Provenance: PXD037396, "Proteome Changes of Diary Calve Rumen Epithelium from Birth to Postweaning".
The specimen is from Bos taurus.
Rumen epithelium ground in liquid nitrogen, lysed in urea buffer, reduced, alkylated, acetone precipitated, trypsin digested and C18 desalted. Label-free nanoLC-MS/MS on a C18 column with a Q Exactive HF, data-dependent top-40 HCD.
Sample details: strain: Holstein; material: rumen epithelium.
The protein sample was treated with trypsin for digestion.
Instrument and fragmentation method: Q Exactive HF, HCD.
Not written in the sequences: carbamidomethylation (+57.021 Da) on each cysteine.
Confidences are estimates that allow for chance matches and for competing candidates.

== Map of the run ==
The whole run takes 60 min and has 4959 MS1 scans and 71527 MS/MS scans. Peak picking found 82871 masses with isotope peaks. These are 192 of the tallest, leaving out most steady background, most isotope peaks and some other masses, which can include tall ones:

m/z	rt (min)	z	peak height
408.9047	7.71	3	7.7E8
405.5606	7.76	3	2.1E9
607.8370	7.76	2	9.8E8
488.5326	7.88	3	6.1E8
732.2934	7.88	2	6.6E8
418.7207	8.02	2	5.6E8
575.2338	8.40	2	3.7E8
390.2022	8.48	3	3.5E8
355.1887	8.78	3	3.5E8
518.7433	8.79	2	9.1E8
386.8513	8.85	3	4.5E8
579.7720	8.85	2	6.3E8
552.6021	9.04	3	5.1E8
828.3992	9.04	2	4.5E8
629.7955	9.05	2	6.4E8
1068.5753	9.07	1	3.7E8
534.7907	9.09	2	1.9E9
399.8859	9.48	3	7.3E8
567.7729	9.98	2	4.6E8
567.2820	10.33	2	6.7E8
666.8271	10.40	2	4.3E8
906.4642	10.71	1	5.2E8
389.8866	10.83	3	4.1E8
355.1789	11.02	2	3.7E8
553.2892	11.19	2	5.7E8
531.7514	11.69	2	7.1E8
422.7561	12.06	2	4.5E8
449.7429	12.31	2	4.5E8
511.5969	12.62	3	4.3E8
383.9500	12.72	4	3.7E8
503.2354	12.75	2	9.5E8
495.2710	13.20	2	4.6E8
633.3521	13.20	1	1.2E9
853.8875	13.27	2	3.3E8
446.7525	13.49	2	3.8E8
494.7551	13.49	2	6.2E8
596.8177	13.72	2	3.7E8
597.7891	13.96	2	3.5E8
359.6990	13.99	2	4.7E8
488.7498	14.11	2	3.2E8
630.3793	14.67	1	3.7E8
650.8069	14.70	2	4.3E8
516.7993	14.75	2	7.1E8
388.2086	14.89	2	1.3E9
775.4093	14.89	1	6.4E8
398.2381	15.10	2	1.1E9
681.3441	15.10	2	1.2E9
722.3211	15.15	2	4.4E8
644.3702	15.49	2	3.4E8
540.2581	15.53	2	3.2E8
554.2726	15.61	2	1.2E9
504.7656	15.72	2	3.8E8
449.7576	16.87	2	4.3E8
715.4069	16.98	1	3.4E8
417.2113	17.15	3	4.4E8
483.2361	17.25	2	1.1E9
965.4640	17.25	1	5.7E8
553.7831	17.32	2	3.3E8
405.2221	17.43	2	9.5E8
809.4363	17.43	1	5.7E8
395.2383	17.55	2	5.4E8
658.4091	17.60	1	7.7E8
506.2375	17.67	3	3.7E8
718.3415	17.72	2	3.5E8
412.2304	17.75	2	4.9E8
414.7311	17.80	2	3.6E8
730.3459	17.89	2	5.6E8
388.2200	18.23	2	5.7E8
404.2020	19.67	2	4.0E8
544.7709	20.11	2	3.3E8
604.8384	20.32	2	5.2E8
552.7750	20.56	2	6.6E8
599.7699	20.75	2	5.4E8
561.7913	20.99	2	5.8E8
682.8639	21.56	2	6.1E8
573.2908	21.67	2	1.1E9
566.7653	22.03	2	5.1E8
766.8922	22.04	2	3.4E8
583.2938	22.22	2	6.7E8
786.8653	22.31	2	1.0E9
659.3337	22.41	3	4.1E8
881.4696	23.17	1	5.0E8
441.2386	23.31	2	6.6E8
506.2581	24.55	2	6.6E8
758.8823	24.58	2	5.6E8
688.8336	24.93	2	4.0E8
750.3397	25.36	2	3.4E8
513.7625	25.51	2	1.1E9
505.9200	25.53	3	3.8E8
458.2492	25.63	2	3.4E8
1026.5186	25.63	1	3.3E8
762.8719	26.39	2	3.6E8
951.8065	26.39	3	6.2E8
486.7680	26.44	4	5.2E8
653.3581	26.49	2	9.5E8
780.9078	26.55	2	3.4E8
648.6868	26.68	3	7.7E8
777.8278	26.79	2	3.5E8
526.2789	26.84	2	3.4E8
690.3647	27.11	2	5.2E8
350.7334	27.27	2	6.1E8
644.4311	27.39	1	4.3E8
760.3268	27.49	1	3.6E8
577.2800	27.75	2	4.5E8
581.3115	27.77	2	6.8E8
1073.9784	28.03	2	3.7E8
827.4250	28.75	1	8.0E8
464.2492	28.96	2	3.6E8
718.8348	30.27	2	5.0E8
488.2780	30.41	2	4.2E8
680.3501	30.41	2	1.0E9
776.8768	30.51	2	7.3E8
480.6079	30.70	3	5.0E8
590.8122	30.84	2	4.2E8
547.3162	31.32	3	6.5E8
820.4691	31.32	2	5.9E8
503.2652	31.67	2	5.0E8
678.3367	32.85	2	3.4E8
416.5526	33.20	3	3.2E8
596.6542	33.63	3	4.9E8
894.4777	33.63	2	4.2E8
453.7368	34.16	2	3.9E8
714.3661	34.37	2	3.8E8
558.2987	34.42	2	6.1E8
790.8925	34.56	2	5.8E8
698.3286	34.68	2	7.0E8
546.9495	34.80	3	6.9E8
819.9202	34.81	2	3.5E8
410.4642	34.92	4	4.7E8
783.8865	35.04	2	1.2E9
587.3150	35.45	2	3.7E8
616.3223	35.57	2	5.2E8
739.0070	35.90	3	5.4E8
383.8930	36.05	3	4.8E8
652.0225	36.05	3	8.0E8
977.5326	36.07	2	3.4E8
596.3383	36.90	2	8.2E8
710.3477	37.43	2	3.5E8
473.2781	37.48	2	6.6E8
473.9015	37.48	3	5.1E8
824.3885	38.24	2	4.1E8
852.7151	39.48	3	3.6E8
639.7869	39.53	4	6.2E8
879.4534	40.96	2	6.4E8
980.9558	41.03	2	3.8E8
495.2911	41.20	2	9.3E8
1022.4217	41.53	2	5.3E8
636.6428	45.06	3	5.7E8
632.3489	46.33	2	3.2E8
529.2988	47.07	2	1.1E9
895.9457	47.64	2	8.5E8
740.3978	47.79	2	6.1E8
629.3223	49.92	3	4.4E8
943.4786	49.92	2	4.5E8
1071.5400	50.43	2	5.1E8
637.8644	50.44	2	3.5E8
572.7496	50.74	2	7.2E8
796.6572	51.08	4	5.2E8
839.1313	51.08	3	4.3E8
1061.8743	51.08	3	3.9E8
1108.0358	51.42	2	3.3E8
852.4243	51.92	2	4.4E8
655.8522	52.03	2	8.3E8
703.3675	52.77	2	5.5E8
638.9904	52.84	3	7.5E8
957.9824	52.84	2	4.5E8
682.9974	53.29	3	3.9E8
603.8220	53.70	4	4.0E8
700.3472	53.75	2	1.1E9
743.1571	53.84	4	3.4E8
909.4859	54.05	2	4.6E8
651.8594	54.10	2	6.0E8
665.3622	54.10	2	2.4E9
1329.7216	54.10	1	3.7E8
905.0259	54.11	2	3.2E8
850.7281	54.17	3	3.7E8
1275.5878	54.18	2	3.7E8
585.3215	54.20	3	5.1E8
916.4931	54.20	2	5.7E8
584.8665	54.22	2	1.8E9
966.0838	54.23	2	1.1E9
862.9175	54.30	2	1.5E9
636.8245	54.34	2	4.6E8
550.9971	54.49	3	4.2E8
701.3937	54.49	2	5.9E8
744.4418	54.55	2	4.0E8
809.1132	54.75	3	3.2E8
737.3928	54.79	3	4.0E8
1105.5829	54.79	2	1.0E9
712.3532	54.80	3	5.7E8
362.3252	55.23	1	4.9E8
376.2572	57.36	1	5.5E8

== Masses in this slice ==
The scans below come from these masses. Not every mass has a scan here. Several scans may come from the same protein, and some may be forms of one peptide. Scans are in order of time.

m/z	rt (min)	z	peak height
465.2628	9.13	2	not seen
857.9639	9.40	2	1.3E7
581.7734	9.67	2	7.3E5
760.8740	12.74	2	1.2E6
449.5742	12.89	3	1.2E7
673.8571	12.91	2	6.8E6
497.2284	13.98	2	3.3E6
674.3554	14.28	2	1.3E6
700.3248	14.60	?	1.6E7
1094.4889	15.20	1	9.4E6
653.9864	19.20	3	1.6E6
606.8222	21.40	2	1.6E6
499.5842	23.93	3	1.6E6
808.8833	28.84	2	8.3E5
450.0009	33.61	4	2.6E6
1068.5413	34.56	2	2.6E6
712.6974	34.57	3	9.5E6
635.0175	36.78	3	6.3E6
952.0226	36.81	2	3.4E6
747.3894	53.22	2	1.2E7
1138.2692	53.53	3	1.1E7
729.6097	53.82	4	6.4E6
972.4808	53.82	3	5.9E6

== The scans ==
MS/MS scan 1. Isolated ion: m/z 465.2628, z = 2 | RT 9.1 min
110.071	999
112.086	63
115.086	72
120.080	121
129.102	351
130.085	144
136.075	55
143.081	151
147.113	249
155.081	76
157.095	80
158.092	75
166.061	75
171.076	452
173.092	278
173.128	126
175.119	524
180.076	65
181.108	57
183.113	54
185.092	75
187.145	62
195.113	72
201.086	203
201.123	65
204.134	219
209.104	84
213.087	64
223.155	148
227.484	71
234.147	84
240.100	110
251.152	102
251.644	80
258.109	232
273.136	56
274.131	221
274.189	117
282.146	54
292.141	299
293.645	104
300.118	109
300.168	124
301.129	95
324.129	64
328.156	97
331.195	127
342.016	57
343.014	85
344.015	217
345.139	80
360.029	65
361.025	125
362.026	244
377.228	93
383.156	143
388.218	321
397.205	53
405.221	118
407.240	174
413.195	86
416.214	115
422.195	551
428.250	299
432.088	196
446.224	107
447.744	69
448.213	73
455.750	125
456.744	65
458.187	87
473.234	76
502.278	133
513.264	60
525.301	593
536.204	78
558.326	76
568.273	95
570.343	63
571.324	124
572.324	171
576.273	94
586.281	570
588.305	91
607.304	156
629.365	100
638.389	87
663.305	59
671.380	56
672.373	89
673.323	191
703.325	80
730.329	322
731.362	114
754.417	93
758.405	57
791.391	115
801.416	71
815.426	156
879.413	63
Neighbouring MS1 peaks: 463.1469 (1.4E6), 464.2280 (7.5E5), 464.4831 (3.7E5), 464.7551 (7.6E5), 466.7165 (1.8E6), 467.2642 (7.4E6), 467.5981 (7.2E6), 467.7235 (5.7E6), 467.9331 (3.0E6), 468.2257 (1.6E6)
Candidate: GPHLPPPSK (confident, 99%)
Protein: OCIA domain-containing protein 2 (OCIAD2, Q3SYY7)
Fragment ions: 110.07 immonium H; 129.10 y1-H2O; 130.09 y1-NH3; 147.11 y1; 155.08 b2; 234.15 y2; 251.64 b5(2+); 274.13 b3-H2O; 282.15 int. PPS; 292.14 b3; 300.17 b6(2+); 331.20 y3; 377.23 a4; 405.22 b4; 428.25 y4; 456.74 precursor-NH3(2+); 502.28 b5; 525.30 y5; 638.39 y6; 758.41 y7-NH3

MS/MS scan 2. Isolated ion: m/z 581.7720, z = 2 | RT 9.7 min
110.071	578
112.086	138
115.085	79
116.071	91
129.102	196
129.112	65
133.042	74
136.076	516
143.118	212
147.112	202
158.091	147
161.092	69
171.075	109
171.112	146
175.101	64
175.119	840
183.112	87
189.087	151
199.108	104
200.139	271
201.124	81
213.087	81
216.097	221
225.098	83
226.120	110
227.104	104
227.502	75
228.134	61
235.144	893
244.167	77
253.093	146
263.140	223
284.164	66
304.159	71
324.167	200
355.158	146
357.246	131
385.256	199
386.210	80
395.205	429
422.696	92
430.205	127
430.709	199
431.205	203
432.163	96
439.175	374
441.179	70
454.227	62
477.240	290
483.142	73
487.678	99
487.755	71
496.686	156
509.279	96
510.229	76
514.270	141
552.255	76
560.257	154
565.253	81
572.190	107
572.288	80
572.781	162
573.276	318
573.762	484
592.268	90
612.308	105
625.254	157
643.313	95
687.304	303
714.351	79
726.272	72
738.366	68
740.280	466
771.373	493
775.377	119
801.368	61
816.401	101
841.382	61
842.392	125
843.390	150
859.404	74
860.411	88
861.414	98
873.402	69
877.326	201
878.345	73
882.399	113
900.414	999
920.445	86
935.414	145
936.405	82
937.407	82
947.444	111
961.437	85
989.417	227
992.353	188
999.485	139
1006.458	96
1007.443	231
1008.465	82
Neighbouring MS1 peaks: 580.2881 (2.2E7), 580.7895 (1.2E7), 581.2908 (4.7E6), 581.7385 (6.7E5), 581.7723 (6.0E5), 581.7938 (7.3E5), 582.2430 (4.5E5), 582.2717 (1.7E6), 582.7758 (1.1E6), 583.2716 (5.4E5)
Candidate: YVEGAEQGGPR (fairly confident, 90%)
Protein: Galactose-3-O-sulfotransferase 2 (GAL3ST2, F1MX20)
Fragment ions: 112.09 immonium R-NH3; 129.11 immonium R; 136.08 immonium Y; 158.09 y1-NH3; 175.12 y1; 235.14 a2; 263.14 b2; 386.21 y4; 514.27 y5; 643.31 y6; 714.35 y7; 771.37 y8; 882.40 y9-H2O; 900.41 y9; 999.49 y10

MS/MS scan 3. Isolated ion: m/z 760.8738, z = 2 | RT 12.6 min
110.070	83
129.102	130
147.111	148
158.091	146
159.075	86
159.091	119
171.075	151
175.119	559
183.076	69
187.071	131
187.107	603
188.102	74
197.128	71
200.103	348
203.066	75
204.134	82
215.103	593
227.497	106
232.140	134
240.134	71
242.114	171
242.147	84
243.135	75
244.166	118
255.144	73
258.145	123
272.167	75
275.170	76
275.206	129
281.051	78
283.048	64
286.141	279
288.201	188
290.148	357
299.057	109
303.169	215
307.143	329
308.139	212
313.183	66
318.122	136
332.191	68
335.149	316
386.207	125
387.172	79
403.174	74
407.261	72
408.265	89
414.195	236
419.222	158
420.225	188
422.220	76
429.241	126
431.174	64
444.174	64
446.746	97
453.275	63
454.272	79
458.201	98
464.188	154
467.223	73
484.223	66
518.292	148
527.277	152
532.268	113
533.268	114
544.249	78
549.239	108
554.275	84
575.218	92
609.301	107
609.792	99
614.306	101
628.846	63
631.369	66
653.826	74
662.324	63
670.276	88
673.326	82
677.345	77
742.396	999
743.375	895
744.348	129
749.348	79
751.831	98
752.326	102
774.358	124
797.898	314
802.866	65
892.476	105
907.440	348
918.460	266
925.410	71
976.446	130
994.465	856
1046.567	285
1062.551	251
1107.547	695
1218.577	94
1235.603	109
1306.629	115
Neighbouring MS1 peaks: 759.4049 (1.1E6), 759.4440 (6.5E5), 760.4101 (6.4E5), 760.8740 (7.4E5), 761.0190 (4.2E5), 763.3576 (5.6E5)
Candidate: DVAQLSGTSEEEKK (confident, 99%)
Protein: Regulator of microtubule dynamics protein 1 (RMDN1, Q32KL4)
Fragment ions: 129.10 y1-H2O; 147.11 y1; 187.11 a2; 215.10 b2; 258.15 a3; 275.21 y2; 286.14 b3; 313.18 int. AQL; 414.20 b4; 527.28 b5; 554.28 y10(2+); 609.30 y11-H2O(2+); 609.79 y11-NH3(2+); 614.31 b6; 653.83 y12(2+); 662.32 y5; 749.35 y6; 907.44 y8; 976.45 y9-H2O; 994.47 y9; 1107.55 y10; 1218.58 y11-NH3; 1235.60 y11; 1306.63 y12

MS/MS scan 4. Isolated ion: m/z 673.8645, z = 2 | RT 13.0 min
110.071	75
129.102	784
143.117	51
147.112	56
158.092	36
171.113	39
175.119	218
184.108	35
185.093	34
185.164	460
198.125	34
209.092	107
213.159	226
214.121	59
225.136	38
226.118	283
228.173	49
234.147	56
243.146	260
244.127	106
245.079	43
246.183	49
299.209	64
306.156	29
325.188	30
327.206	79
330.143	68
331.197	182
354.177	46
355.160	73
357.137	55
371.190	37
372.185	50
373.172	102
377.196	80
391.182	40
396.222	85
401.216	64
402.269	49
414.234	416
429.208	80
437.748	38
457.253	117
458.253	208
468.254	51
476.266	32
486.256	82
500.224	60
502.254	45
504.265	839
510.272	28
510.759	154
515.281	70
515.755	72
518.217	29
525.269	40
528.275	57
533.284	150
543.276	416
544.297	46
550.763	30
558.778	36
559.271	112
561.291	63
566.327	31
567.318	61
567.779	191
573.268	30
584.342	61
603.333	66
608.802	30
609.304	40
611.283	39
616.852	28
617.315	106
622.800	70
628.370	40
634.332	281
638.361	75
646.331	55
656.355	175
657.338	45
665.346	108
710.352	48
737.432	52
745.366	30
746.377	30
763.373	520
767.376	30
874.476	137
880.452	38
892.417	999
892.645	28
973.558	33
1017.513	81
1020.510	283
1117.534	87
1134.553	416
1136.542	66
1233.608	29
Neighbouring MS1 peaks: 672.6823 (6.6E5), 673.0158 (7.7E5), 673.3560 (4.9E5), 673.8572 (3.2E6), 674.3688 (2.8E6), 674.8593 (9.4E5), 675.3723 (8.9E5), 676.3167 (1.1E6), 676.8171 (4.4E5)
Candidate: LVNKEETGVAMR (fairly confident, 90%)
Protein: Protein-glutamine gamma-glutamyltransferase 2 (TGM2, P51176)
Fragment ions: 143.12 int. VA-CO; 158.09 y1-NH3; 171.11 int. VA; 175.12 y1; 185.16 a2; 213.16 b2; 243.15 int. NK; 299.21 a3; 306.16 y2; 354.18 int. NKE-H2O; 372.19 int. NKE; 377.20 y3; 458.25 y4-H2O; 476.27 y4; 510.76 y9(2+); 533.28 y5; 558.78 y10-H2O(2+); 559.27 y10-NH3(2+); 566.33 b5-H2O; 567.32 b5-NH3; 567.78 y10(2+); 584.34 b5; 608.80 y11-NH3(2+); 609.30 y11-NH3(2+) M+1; 617.32 y11(2+); 634.33 y6; 665.35 precursor-NH3(2+); 745.37 y7-H2O; 763.37 y7; 892.42 y8; 1020.51 y9; 1117.53 y10-NH3; 1134.55 y10; 1233.61 y11

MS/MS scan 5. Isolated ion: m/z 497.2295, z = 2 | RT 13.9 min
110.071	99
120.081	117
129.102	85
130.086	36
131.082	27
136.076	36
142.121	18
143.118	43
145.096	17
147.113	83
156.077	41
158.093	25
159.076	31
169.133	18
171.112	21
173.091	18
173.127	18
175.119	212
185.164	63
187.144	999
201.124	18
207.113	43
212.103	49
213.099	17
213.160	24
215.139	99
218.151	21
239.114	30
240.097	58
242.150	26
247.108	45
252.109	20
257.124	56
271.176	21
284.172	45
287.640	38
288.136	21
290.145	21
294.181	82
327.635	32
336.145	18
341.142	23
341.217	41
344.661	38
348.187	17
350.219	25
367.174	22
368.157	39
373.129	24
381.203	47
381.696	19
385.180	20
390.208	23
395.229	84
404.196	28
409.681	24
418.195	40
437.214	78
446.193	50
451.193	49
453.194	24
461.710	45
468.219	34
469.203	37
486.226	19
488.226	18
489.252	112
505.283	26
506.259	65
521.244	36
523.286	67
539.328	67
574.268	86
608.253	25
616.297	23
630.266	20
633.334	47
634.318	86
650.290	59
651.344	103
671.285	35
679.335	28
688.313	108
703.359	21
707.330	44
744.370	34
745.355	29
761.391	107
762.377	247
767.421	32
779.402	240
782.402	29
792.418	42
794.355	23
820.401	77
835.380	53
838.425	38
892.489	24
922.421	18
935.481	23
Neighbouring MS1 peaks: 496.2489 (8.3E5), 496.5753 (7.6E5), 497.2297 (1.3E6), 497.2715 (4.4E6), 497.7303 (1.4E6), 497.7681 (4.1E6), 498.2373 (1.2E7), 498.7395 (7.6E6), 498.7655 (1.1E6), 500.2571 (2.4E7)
Candidate: ASFNHFDR (confident, 99%)
Protein: Alpha-actinin-1 (ACTN1, Q3B7N2) (or a close relative)
Fragment ions: 110.07 immonium H; 120.08 immonium F; 131.08 a2; 158.09 y1-NH3; 159.08 b2; 175.12 y1; 287.64 y4(2+); 288.14 b3-H2O; 290.15 y2; 336.15 y5-NH3(2+); 344.66 y5(2+); 409.68 y6-NH3(2+); 418.20 y6(2+); 437.21 y3; 453.19 y7-NH3(2+); 461.71 y7(2+); 488.23 precursor-H2O(2+); 574.27 y4; 671.29 y5-NH3; 688.31 y5; 835.38 y6; 922.42 y7

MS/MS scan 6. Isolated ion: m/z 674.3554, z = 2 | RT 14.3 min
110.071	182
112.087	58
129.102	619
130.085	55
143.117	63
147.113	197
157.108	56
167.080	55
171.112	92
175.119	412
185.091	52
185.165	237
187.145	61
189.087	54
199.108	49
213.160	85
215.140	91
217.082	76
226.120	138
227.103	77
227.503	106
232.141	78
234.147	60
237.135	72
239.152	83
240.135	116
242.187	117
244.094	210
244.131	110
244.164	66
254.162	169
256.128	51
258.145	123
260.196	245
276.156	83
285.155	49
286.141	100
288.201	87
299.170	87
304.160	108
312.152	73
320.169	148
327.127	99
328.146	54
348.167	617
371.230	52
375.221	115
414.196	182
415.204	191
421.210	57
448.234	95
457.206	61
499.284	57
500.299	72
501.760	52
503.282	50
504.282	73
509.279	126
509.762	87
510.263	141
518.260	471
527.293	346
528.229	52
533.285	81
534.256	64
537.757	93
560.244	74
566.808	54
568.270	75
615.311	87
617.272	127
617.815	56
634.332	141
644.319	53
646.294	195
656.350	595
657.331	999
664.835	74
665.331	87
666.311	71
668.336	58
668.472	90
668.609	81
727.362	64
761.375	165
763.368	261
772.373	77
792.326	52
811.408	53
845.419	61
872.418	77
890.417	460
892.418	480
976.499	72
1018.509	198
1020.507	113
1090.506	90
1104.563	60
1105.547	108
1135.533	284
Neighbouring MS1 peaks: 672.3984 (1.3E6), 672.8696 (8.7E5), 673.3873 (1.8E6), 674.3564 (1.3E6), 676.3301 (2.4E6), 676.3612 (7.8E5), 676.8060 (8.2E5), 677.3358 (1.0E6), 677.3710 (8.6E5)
Against scan 4, the neutral mass is about 0.98 Da heavier. The peaks in common include that scan's b2, y1, y5, y6, y7, y8 and y9. Moved by the same mass, divided by the ion's charge: that scan's y10 to 1135.53, y10(2+) to 568.27, y11(2+) to 617.82.
Candidate: LVN[+0.9840]KEETGVAMR (fairly confident, 90%)
Protein: Protein-glutamine gamma-glutamyltransferase 2 (TGM2, P51176)
Fragment ions: 112.09 immonium R-NH3; 157.11 y1-H2O; 175.12 y1; 185.17 a2; 213.16 b2; 501.76 y9-H2O(2+); 533.29 y5; 568.27 y10(2+); 617.82 y11(2+); 634.33 y6; 763.37 y7; 892.42 y8; 1020.51 y9; 1135.53 y10

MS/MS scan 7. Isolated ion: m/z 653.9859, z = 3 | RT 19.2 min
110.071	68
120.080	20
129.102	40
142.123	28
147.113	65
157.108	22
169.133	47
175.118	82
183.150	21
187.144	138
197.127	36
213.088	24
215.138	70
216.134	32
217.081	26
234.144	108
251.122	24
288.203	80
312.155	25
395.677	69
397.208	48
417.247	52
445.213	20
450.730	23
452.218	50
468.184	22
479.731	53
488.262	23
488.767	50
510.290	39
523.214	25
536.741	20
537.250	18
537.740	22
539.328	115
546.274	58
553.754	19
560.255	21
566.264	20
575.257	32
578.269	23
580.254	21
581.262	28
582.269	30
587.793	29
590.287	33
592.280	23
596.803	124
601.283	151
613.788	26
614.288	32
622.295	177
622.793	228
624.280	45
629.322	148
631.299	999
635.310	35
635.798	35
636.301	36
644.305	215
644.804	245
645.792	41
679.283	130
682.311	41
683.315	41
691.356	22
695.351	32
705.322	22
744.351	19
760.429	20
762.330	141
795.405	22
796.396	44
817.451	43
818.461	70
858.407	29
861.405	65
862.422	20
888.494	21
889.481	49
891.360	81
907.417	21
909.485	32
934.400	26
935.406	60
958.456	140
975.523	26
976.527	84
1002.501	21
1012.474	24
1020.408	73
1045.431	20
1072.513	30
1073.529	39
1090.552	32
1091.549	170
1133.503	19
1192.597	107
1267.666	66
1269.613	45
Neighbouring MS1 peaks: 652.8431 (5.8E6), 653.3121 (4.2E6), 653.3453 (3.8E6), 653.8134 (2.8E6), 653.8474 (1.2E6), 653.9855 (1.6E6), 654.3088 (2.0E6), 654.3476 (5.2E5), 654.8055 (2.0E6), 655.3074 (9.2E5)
Candidate: LPNQTHPDVPVGDESQAR (fairly confident, 90%)
Protein: Serine--tRNA ligase, mitochondrial (SARS2, Q9N0F3)
Fragment ions: 110.07 immonium H; 157.11 y1-H2O; 175.12 y1; 183.15 a2; 452.22 b8(2+); 479.73 y9(2+); 578.27 y11-NH3(2+); 590.29 y5; 635.31 y12(2+); 691.36 b6; 705.32 y6; 762.33 y7; 861.41 y8; 958.46 y9; 1002.50 b9; 1269.61 y12

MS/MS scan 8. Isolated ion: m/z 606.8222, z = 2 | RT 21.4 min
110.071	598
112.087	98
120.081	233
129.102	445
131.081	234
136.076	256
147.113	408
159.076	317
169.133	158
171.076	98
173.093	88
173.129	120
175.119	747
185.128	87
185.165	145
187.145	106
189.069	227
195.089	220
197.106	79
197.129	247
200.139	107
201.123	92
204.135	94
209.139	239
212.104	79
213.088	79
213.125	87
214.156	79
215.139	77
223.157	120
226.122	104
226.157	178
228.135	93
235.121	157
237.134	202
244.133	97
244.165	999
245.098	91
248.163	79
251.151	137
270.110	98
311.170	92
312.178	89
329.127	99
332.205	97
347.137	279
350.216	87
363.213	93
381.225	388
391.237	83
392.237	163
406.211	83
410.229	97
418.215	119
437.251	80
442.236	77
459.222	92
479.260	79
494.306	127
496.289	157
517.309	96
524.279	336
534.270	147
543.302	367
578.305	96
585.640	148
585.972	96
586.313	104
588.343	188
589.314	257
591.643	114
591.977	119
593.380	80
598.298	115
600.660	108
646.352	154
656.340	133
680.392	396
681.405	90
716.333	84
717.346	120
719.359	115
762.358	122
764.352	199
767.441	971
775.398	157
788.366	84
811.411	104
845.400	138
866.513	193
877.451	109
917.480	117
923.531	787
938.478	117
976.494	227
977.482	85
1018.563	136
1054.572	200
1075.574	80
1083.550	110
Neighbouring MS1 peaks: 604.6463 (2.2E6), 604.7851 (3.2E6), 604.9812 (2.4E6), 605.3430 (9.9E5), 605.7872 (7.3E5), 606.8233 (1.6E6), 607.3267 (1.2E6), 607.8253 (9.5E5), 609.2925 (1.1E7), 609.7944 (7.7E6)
Candidate: SAMGVSSVIHPK (confident, 99%)
Protein: Oxygen-dependent coproporphyrinogen-III oxidase, mitochondrial (CPOX, E1BKY9)
Fragment ions: 110.07 immonium H; 129.10 y1-H2O; 131.08 a2; 147.11 y1; 159.08 b2; 244.17 y2; 329.13 b4-H2O; 347.14 b4; 350.22 int. VIH; 363.21 y3-H2O; 381.23 y3; 437.25 int. SVIH; 494.31 y4; 593.38 y5; 767.44 y7; 866.51 y8; 923.53 y9; 1054.57 y10

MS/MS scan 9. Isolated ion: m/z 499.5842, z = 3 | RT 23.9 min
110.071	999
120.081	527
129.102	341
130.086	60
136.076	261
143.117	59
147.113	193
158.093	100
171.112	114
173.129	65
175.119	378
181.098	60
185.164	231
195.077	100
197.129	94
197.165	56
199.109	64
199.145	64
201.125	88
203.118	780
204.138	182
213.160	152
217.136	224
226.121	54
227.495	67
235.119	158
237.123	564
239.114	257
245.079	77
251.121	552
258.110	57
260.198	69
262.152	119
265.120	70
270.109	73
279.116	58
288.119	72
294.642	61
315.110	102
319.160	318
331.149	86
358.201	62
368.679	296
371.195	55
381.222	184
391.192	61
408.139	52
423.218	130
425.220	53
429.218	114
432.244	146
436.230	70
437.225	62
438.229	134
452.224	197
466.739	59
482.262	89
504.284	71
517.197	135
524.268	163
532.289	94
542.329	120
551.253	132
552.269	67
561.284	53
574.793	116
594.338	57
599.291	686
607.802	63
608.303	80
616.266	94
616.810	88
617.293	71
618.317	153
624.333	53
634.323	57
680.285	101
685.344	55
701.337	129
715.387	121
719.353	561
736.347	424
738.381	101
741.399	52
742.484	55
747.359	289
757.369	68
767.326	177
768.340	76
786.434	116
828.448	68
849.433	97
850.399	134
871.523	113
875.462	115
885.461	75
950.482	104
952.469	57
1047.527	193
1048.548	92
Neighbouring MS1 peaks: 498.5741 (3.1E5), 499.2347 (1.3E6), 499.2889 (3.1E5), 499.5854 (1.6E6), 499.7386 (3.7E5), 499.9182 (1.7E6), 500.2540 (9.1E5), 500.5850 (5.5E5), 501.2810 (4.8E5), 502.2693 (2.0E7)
Candidate: NPHTPTIHFNYR (confident, 99%)
Protein: Oxygen-dependent coproporphyrinogen-III oxidase, mitochondrial (CPOX, E1BKY9)
Fragment ions: 110.07 immonium H; 120.08 immonium F; 136.08 immonium Y; 158.09 y1-NH3; 175.12 y1; 195.08 b2-NH3; 331.15 b3-H2O; 368.68 y5(2+); 425.22 y6(2+); 429.22 y10(3+); 452.22 y3; 466.74 y7-H2O(2+); 524.27 y8(2+); 574.79 y9(2+); 599.29 y4; 634.32 y10-H2O(2+); 736.35 y5; 849.43 y6; 950.48 y7; 1047.53 y8

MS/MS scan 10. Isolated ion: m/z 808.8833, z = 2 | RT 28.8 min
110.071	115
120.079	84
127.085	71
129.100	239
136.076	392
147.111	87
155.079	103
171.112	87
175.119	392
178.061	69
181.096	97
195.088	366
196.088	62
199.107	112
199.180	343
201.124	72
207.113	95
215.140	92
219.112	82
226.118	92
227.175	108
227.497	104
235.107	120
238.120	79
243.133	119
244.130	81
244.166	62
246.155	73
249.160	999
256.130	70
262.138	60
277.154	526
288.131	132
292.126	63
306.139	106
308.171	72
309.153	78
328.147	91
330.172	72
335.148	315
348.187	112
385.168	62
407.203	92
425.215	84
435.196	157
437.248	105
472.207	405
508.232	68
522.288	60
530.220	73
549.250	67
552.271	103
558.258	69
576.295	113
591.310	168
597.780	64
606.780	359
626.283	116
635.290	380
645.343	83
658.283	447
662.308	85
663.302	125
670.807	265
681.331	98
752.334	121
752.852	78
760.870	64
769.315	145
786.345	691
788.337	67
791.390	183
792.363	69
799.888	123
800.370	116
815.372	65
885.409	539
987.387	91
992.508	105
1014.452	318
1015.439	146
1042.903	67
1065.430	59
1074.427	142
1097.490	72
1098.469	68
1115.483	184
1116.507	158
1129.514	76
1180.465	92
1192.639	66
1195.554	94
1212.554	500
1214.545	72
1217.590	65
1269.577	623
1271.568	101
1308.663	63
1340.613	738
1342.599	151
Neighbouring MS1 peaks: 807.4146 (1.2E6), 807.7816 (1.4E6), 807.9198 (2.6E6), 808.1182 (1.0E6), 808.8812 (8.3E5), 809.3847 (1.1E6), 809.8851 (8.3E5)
Candidate: no confident match

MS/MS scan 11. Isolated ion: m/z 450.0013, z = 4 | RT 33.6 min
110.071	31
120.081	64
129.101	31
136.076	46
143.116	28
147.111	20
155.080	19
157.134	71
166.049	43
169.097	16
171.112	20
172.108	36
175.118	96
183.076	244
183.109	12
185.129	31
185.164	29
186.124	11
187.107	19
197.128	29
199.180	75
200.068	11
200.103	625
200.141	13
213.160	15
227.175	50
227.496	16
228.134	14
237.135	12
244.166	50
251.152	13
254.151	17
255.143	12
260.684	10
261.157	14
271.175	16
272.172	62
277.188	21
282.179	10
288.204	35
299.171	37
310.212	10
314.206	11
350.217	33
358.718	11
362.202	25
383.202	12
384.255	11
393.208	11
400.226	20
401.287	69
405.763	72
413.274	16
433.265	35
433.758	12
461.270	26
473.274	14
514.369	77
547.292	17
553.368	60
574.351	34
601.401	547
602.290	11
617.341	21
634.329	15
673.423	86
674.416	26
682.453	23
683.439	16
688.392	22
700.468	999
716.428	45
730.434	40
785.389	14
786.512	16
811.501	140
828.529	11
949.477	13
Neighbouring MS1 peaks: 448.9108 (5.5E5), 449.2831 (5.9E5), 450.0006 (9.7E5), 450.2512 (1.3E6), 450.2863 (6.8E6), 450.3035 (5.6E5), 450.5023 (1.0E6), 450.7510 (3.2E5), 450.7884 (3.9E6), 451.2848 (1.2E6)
Candidate: VLHVVGDKPAFSFQPR (fairly confident, 90%)
Protein: Serine--tRNA ligase, mitochondrial (SARS2, Q9N0F3)
Fragment ions: 110.07 immonium H; 120.08 immonium F; 175.12 y1; 185.16 a2; 213.16 b2; 255.14 y2-NH3; 272.17 y2; 350.22 b3; 383.20 y3-NH3; 400.23 y3; 473.27 b9(2+); 547.29 y4; 617.34 b12-NH3(2+); 634.33 y5; 949.48 y8
Probably mixed in: AQVSLLIR (2+, m/z 450.29): 200.10 b2; 288.20 y2; 299.17 b3; 401.29 y3; 514.37 y4; 601.40 y5; 700.47 y6; 828.53 y7

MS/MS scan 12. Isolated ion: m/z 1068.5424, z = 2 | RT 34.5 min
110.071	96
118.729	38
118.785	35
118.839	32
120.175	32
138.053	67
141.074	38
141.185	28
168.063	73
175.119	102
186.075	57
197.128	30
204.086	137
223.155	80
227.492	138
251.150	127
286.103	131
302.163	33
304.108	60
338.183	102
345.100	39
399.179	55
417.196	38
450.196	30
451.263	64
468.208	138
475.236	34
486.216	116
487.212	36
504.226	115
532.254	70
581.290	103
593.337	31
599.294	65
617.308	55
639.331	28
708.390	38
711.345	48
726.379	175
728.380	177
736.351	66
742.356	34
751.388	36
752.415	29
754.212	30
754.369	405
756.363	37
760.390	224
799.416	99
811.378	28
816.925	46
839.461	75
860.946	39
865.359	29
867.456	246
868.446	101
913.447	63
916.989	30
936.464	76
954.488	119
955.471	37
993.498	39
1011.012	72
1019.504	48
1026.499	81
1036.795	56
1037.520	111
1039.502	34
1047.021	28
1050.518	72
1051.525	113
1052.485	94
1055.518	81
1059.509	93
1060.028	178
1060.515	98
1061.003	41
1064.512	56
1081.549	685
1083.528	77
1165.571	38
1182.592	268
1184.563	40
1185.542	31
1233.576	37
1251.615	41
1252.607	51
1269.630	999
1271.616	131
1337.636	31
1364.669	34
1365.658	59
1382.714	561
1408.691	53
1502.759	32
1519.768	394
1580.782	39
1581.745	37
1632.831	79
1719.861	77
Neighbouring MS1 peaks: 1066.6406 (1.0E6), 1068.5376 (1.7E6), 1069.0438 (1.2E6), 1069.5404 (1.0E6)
Candidate: DSTLSLHLSTPANAPVGHYR (confident, 99%)
Protein: Protein-glutamine gamma-glutamyltransferase 2 (TGM2, P51176)
Fragment ions: 110.07 immonium H; 175.12 y1; 197.13 int. PV; 223.16 int. LH-CO; 251.15 int. LH; 286.10 b3-H2O; 304.11 b3; 338.18 y2; 399.18 b4-H2O; 417.20 b4; 451.26 int. LSLH; 475.24 y3; 486.22 b5-H2O; 504.23 b5; 532.25 y4; 599.29 b6-H2O; 617.31 b6; 711.35 y6-NH3; 728.38 y6; 736.35 b7-H2O; 751.39 y14-H2O(2+); 754.37 b7; 760.39 y14(2+); 799.42 y7; 816.93 y15(2+); 839.46 a8; 867.46 b8; 913.45 y8; 916.99 y17(2+); 936.46 b9-H2O; 954.49 b9; 1011.01 y19(2+); 1037.52 b10-H2O; 1055.52 b10; 1060.03 precursor-NH3(2+); 1064.51 y10-NH3; 1081.55 y10; 1165.57 y11-NH3; 1182.59 y11; 1251.62 y12-H2O; 1252.61 y12-NH3; 1269.63 y12; 1337.64 b13; 1365.66 y13-NH3; 1382.71 y13; 1408.69 b14; 1502.76 y14-NH3; 1519.77 y14; 1632.83 y15; 1719.86 y16

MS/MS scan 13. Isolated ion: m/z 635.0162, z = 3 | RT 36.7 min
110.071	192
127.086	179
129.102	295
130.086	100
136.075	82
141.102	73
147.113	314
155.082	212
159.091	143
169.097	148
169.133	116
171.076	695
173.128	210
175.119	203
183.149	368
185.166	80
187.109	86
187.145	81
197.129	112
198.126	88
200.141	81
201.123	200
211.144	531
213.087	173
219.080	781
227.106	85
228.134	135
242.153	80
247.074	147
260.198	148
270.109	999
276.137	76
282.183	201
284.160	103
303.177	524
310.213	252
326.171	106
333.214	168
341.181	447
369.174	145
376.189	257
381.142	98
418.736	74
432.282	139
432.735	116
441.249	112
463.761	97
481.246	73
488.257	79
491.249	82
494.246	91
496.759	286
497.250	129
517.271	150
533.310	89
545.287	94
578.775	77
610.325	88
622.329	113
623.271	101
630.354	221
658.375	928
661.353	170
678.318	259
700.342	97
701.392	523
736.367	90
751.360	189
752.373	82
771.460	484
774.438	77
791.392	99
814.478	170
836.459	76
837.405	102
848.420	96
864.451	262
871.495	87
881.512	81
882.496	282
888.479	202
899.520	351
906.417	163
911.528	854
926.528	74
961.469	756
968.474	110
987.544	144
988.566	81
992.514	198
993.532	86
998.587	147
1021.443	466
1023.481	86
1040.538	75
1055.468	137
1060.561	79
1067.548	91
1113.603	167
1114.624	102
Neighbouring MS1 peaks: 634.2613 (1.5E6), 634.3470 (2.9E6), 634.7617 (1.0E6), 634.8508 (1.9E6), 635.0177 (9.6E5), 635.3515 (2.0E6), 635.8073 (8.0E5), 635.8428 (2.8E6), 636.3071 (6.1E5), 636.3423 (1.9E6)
Candidate: KLDAGHELQPLAIVDQR (fairly confident, 90%)
Protein: Gap junction alpha-1 protein (GJA1, P18246)
Fragment ions: 110.07 immonium H; 175.12 y1; 282.18 int. PLA; 303.18 y2; 376.19 b7(2+); 432.74 b8(2+); 496.76 b9(2+); 517.27 y4; 545.29 b10(2+); 622.33 b6; 630.35 y5; 701.39 y6; 814.48 y7; 836.46 a8; 864.45 b8; 911.53 y8; 992.51 b9
Probably mixed in: DMDDEESWIK (2+, m/z 634.26): 147.11 y1; 247.07 b2; 260.20 y2; 533.31 y4; 791.39 y6; 906.42 y7; 1021.44 y8

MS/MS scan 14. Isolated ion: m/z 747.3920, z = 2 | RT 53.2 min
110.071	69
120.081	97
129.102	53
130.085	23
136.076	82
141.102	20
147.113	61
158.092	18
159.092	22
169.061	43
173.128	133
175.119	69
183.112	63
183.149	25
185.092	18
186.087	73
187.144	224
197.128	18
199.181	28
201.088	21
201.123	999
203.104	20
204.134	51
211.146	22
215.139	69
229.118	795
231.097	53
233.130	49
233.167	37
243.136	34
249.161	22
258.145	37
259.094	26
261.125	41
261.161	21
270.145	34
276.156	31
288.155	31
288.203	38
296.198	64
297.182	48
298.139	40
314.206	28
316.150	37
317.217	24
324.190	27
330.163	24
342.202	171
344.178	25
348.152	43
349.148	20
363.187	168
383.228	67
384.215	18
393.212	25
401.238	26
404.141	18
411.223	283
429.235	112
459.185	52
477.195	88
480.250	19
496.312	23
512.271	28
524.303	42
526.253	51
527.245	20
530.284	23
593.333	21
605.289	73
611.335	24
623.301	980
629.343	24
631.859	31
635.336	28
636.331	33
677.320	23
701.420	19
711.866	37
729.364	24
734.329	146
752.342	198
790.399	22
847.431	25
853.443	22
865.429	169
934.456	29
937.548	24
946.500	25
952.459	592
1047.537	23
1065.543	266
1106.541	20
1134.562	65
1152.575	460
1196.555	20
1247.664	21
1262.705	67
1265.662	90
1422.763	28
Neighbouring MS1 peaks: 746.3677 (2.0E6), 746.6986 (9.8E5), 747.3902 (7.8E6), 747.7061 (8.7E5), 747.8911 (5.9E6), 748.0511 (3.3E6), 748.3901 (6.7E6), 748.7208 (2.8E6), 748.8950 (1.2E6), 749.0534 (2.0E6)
Candidate: DLLSLSLEPYSEK (confident, 99%)
Protein: Protein-glutamine gamma-glutamyltransferase 2 (TGM2, P51176)
Fragment ions: 129.10 y1-H2O; 130.09 y1-NH3; 136.08 immonium Y; 147.11 y1; 201.12 a2; 229.12 b2; 233.13 int. PY-CO; 258.15 y2-H2O; 261.13 int. PY; 270.15 int. SLS-H2O; 276.16 y2; 288.16 int. SLS; 314.21 a3; 324.19 b3-H2O; 330.16 int. SLE; 342.20 b3; 348.15 int. PYS; 363.19 y3; 401.24 a4; 411.22 b4-H2O; 429.24 b4; 477.20 int. EPYS; 524.30 b5-H2O; 526.25 y4; 605.29 y5-H2O; 611.34 b6-H2O; 623.30 y5; 629.34 b6; 734.33 y6-H2O; 752.34 y6; 847.43 y7-H2O; 865.43 y7; 934.46 y8-H2O; 952.46 y8; 1047.54 y9-H2O; 1065.54 y9; 1134.56 y10-H2O; 1152.58 y10; 1247.66 y11-H2O; 1265.66 y11
Probably mixed in: TIEEYAICPDLHVDLGVLGK (3+, m/z 748.05): 204.13 y2; 215.14 b2; 317.22 y3; 701.42 y7; 937.55 y9; 1262.71 y12

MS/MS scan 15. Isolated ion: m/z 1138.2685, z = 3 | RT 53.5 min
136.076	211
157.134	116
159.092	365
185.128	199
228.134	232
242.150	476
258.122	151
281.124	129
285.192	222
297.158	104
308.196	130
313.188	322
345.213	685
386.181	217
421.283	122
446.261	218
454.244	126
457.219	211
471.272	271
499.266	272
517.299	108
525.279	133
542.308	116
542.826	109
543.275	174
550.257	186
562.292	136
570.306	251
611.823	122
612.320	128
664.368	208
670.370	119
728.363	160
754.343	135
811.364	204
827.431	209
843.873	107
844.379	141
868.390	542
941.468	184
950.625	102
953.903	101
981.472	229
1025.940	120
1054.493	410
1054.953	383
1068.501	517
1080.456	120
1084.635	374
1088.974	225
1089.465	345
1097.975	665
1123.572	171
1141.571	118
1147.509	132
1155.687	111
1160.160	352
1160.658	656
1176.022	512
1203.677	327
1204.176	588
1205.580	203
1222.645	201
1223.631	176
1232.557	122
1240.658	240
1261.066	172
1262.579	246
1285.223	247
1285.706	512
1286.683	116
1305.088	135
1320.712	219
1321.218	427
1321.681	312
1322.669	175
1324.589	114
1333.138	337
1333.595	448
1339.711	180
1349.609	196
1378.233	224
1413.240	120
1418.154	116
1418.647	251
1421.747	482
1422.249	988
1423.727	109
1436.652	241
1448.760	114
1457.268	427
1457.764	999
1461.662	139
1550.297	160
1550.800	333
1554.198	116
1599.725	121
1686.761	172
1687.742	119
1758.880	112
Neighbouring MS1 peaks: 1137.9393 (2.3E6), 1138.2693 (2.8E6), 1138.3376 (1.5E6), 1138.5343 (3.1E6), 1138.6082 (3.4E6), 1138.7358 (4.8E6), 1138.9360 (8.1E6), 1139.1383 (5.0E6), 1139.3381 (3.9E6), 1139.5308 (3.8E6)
Candidate: LAGAWASDAYSPQGLRPVVSTEAPPIIFATPTK via the M+1 peak (doubtful, 25%); LAGAWASDAYSPQ[+0.9840]GLRPVVSTEAPPIIFATPTK (doubtful, 10%); something unlisted (leaning, 65%)
Protein: Cytochrome c oxidase subunit 7A2-like, mitochondrial (COX7A2L, Q3T061), if the peptide is right
Fragment ions (first sequence): 136.08 immonium Y; 157.13 a2; 159.09 immonium W; 185.13 b2; 242.15 b3; 285.19 a4; 308.20 int. PPI; 313.19 b4; 345.21 y3; 386.18 int. AGAW; 421.28 int. PPII; 446.26 y4; 471.27 a5; 499.27 b5; 517.30 y5; 542.31 a6; 542.83 y10(2+); 570.31 b6; 664.37 y6; 754.34 b8-H2O; 1084.64 y10; 1155.69 y11; 1160.16 y22(2+); 1160.66 y22(2+) M+1; 1203.68 y23(2+); 1204.18 y23(2+) M+1; 1285.22 y24(2+); 1320.71 y25(2+); 1321.22 y25(2+) M+1; 1378.23 y26(2+); 1413.24 y27-NH3(2+); 1421.75 y27(2+); 1422.25 y27(2+) M+1; 1448.76 y28-NH3(2+); 1457.27 y28(2+); 1457.76 y28(2+) M+1; 1550.30 y29(2+); 1550.80 y29(2+) M+1

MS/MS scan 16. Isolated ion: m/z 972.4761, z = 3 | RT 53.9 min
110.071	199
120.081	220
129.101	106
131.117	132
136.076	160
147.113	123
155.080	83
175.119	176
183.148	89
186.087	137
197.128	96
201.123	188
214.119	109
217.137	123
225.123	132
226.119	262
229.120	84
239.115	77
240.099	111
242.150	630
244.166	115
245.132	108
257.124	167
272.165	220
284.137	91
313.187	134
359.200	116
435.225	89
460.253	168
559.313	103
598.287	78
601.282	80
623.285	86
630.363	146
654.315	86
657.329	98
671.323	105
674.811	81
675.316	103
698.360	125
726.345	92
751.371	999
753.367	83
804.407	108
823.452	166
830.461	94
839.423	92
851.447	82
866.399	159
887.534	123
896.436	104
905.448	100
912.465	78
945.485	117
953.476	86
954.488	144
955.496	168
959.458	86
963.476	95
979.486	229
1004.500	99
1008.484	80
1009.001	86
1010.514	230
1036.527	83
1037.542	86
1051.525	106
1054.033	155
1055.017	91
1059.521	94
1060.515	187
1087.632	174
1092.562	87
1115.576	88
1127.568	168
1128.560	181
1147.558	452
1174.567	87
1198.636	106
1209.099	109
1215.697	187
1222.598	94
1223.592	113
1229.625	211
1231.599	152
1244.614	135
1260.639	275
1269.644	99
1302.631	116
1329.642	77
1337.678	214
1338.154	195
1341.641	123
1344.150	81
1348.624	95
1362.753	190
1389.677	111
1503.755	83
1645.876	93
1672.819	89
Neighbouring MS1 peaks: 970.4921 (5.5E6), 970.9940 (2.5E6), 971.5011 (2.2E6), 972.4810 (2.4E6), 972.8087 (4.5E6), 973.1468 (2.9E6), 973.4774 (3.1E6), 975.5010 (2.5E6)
Candidate: IQADAYFSPIHSQLDHLLDPSSFTGR (confident, 99%)
Protein: Adenylosuccinate lyase (ADSL, A3KN12)
Fragment ions: 110.07 immonium H; 120.08 immonium F; 136.08 immonium Y; 175.12 y1; 225.12 b2-NH3; 242.15 b2; 313.19 b3; 654.32 y6; 751.37 y7; 866.40 y8; 896.44 y16-H2O(2+); 905.45 y16(2+); 953.48 y17-NH3(2+); 979.49 y9; 1010.51 y18(2+); 1054.03 y19(2+); 1092.56 y10; 1127.57 y20(2+); 1209.10 y21(2+); 1229.63 y11; 1244.61 y22(2+); 1672.82 y15

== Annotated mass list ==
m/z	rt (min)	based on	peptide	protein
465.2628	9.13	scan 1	GPHLPPPSK	OCIAD2
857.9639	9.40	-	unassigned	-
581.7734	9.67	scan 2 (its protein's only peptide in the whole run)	YVEGAEQGGPR	GAL3ST2 (rests on one peptide)
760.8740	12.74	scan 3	DVAQLSGTSEEEKK	RMDN1
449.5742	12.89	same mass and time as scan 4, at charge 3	LVNKEETGVAMR	TGM2
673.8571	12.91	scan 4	LVNKEETGVAMR	TGM2
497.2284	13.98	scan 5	ASFNHFDR	ACTN1 (or a close relative)
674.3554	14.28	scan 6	LVN[+0.9840]KEETGVAMR	TGM2
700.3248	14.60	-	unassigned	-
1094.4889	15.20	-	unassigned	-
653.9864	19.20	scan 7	LPNQTHPDVPVGDESQAR	SARS2
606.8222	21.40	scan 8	SAMGVSSVIHPK	CPOX
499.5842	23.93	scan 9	NPHTPTIHFNYR	CPOX
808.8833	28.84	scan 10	unassigned	-
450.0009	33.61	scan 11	VLHVVGDKPAFSFQPR	SARS2
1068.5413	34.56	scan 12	DSTLSLHLSTPANAPVGHYR	TGM2
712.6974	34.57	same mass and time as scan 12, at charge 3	DSTLSLHLSTPANAPVGHYR	TGM2
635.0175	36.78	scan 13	KLDAGHELQPLAIVDQR	GJA1
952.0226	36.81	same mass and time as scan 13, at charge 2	KLDAGHELQPLAIVDQR	GJA1
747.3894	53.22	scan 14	DLLSLSLEPYSEK	TGM2
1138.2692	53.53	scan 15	LAGAWASDAYSPQGLRPVVSTEAPPIIFATPTK via the M+1 peak (only a guess)	COX7A2L, if the peptide is right
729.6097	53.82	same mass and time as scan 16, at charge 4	IQADAYFSPIHSQLDHLLDPSSFTGR	ADSL
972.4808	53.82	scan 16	IQADAYFSPIHSQLDHLLDPSSFTGR	ADSL

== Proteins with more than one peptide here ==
- Scans 4, 6, 12 and 14: 3 peptides of Protein-glutamine gamma-glutamyltransferase 2 (TGM2, P51176). These scans cover residues 97-116, 465-476 and 528-540 of its 687 residues.
- Scans 7 and 11: 2 peptides of Serine--tRNA ligase, mitochondrial (SARS2, Q9N0F3). These scans cover residues 170-203 of its 518 residues.
- Scans 8 and 9: 2 peptides of Oxygen-dependent coproporphyrinogen-III oxidase, mitochondrial (CPOX, E1BKY9). These scans cover residues 234-257 of its 449 residues.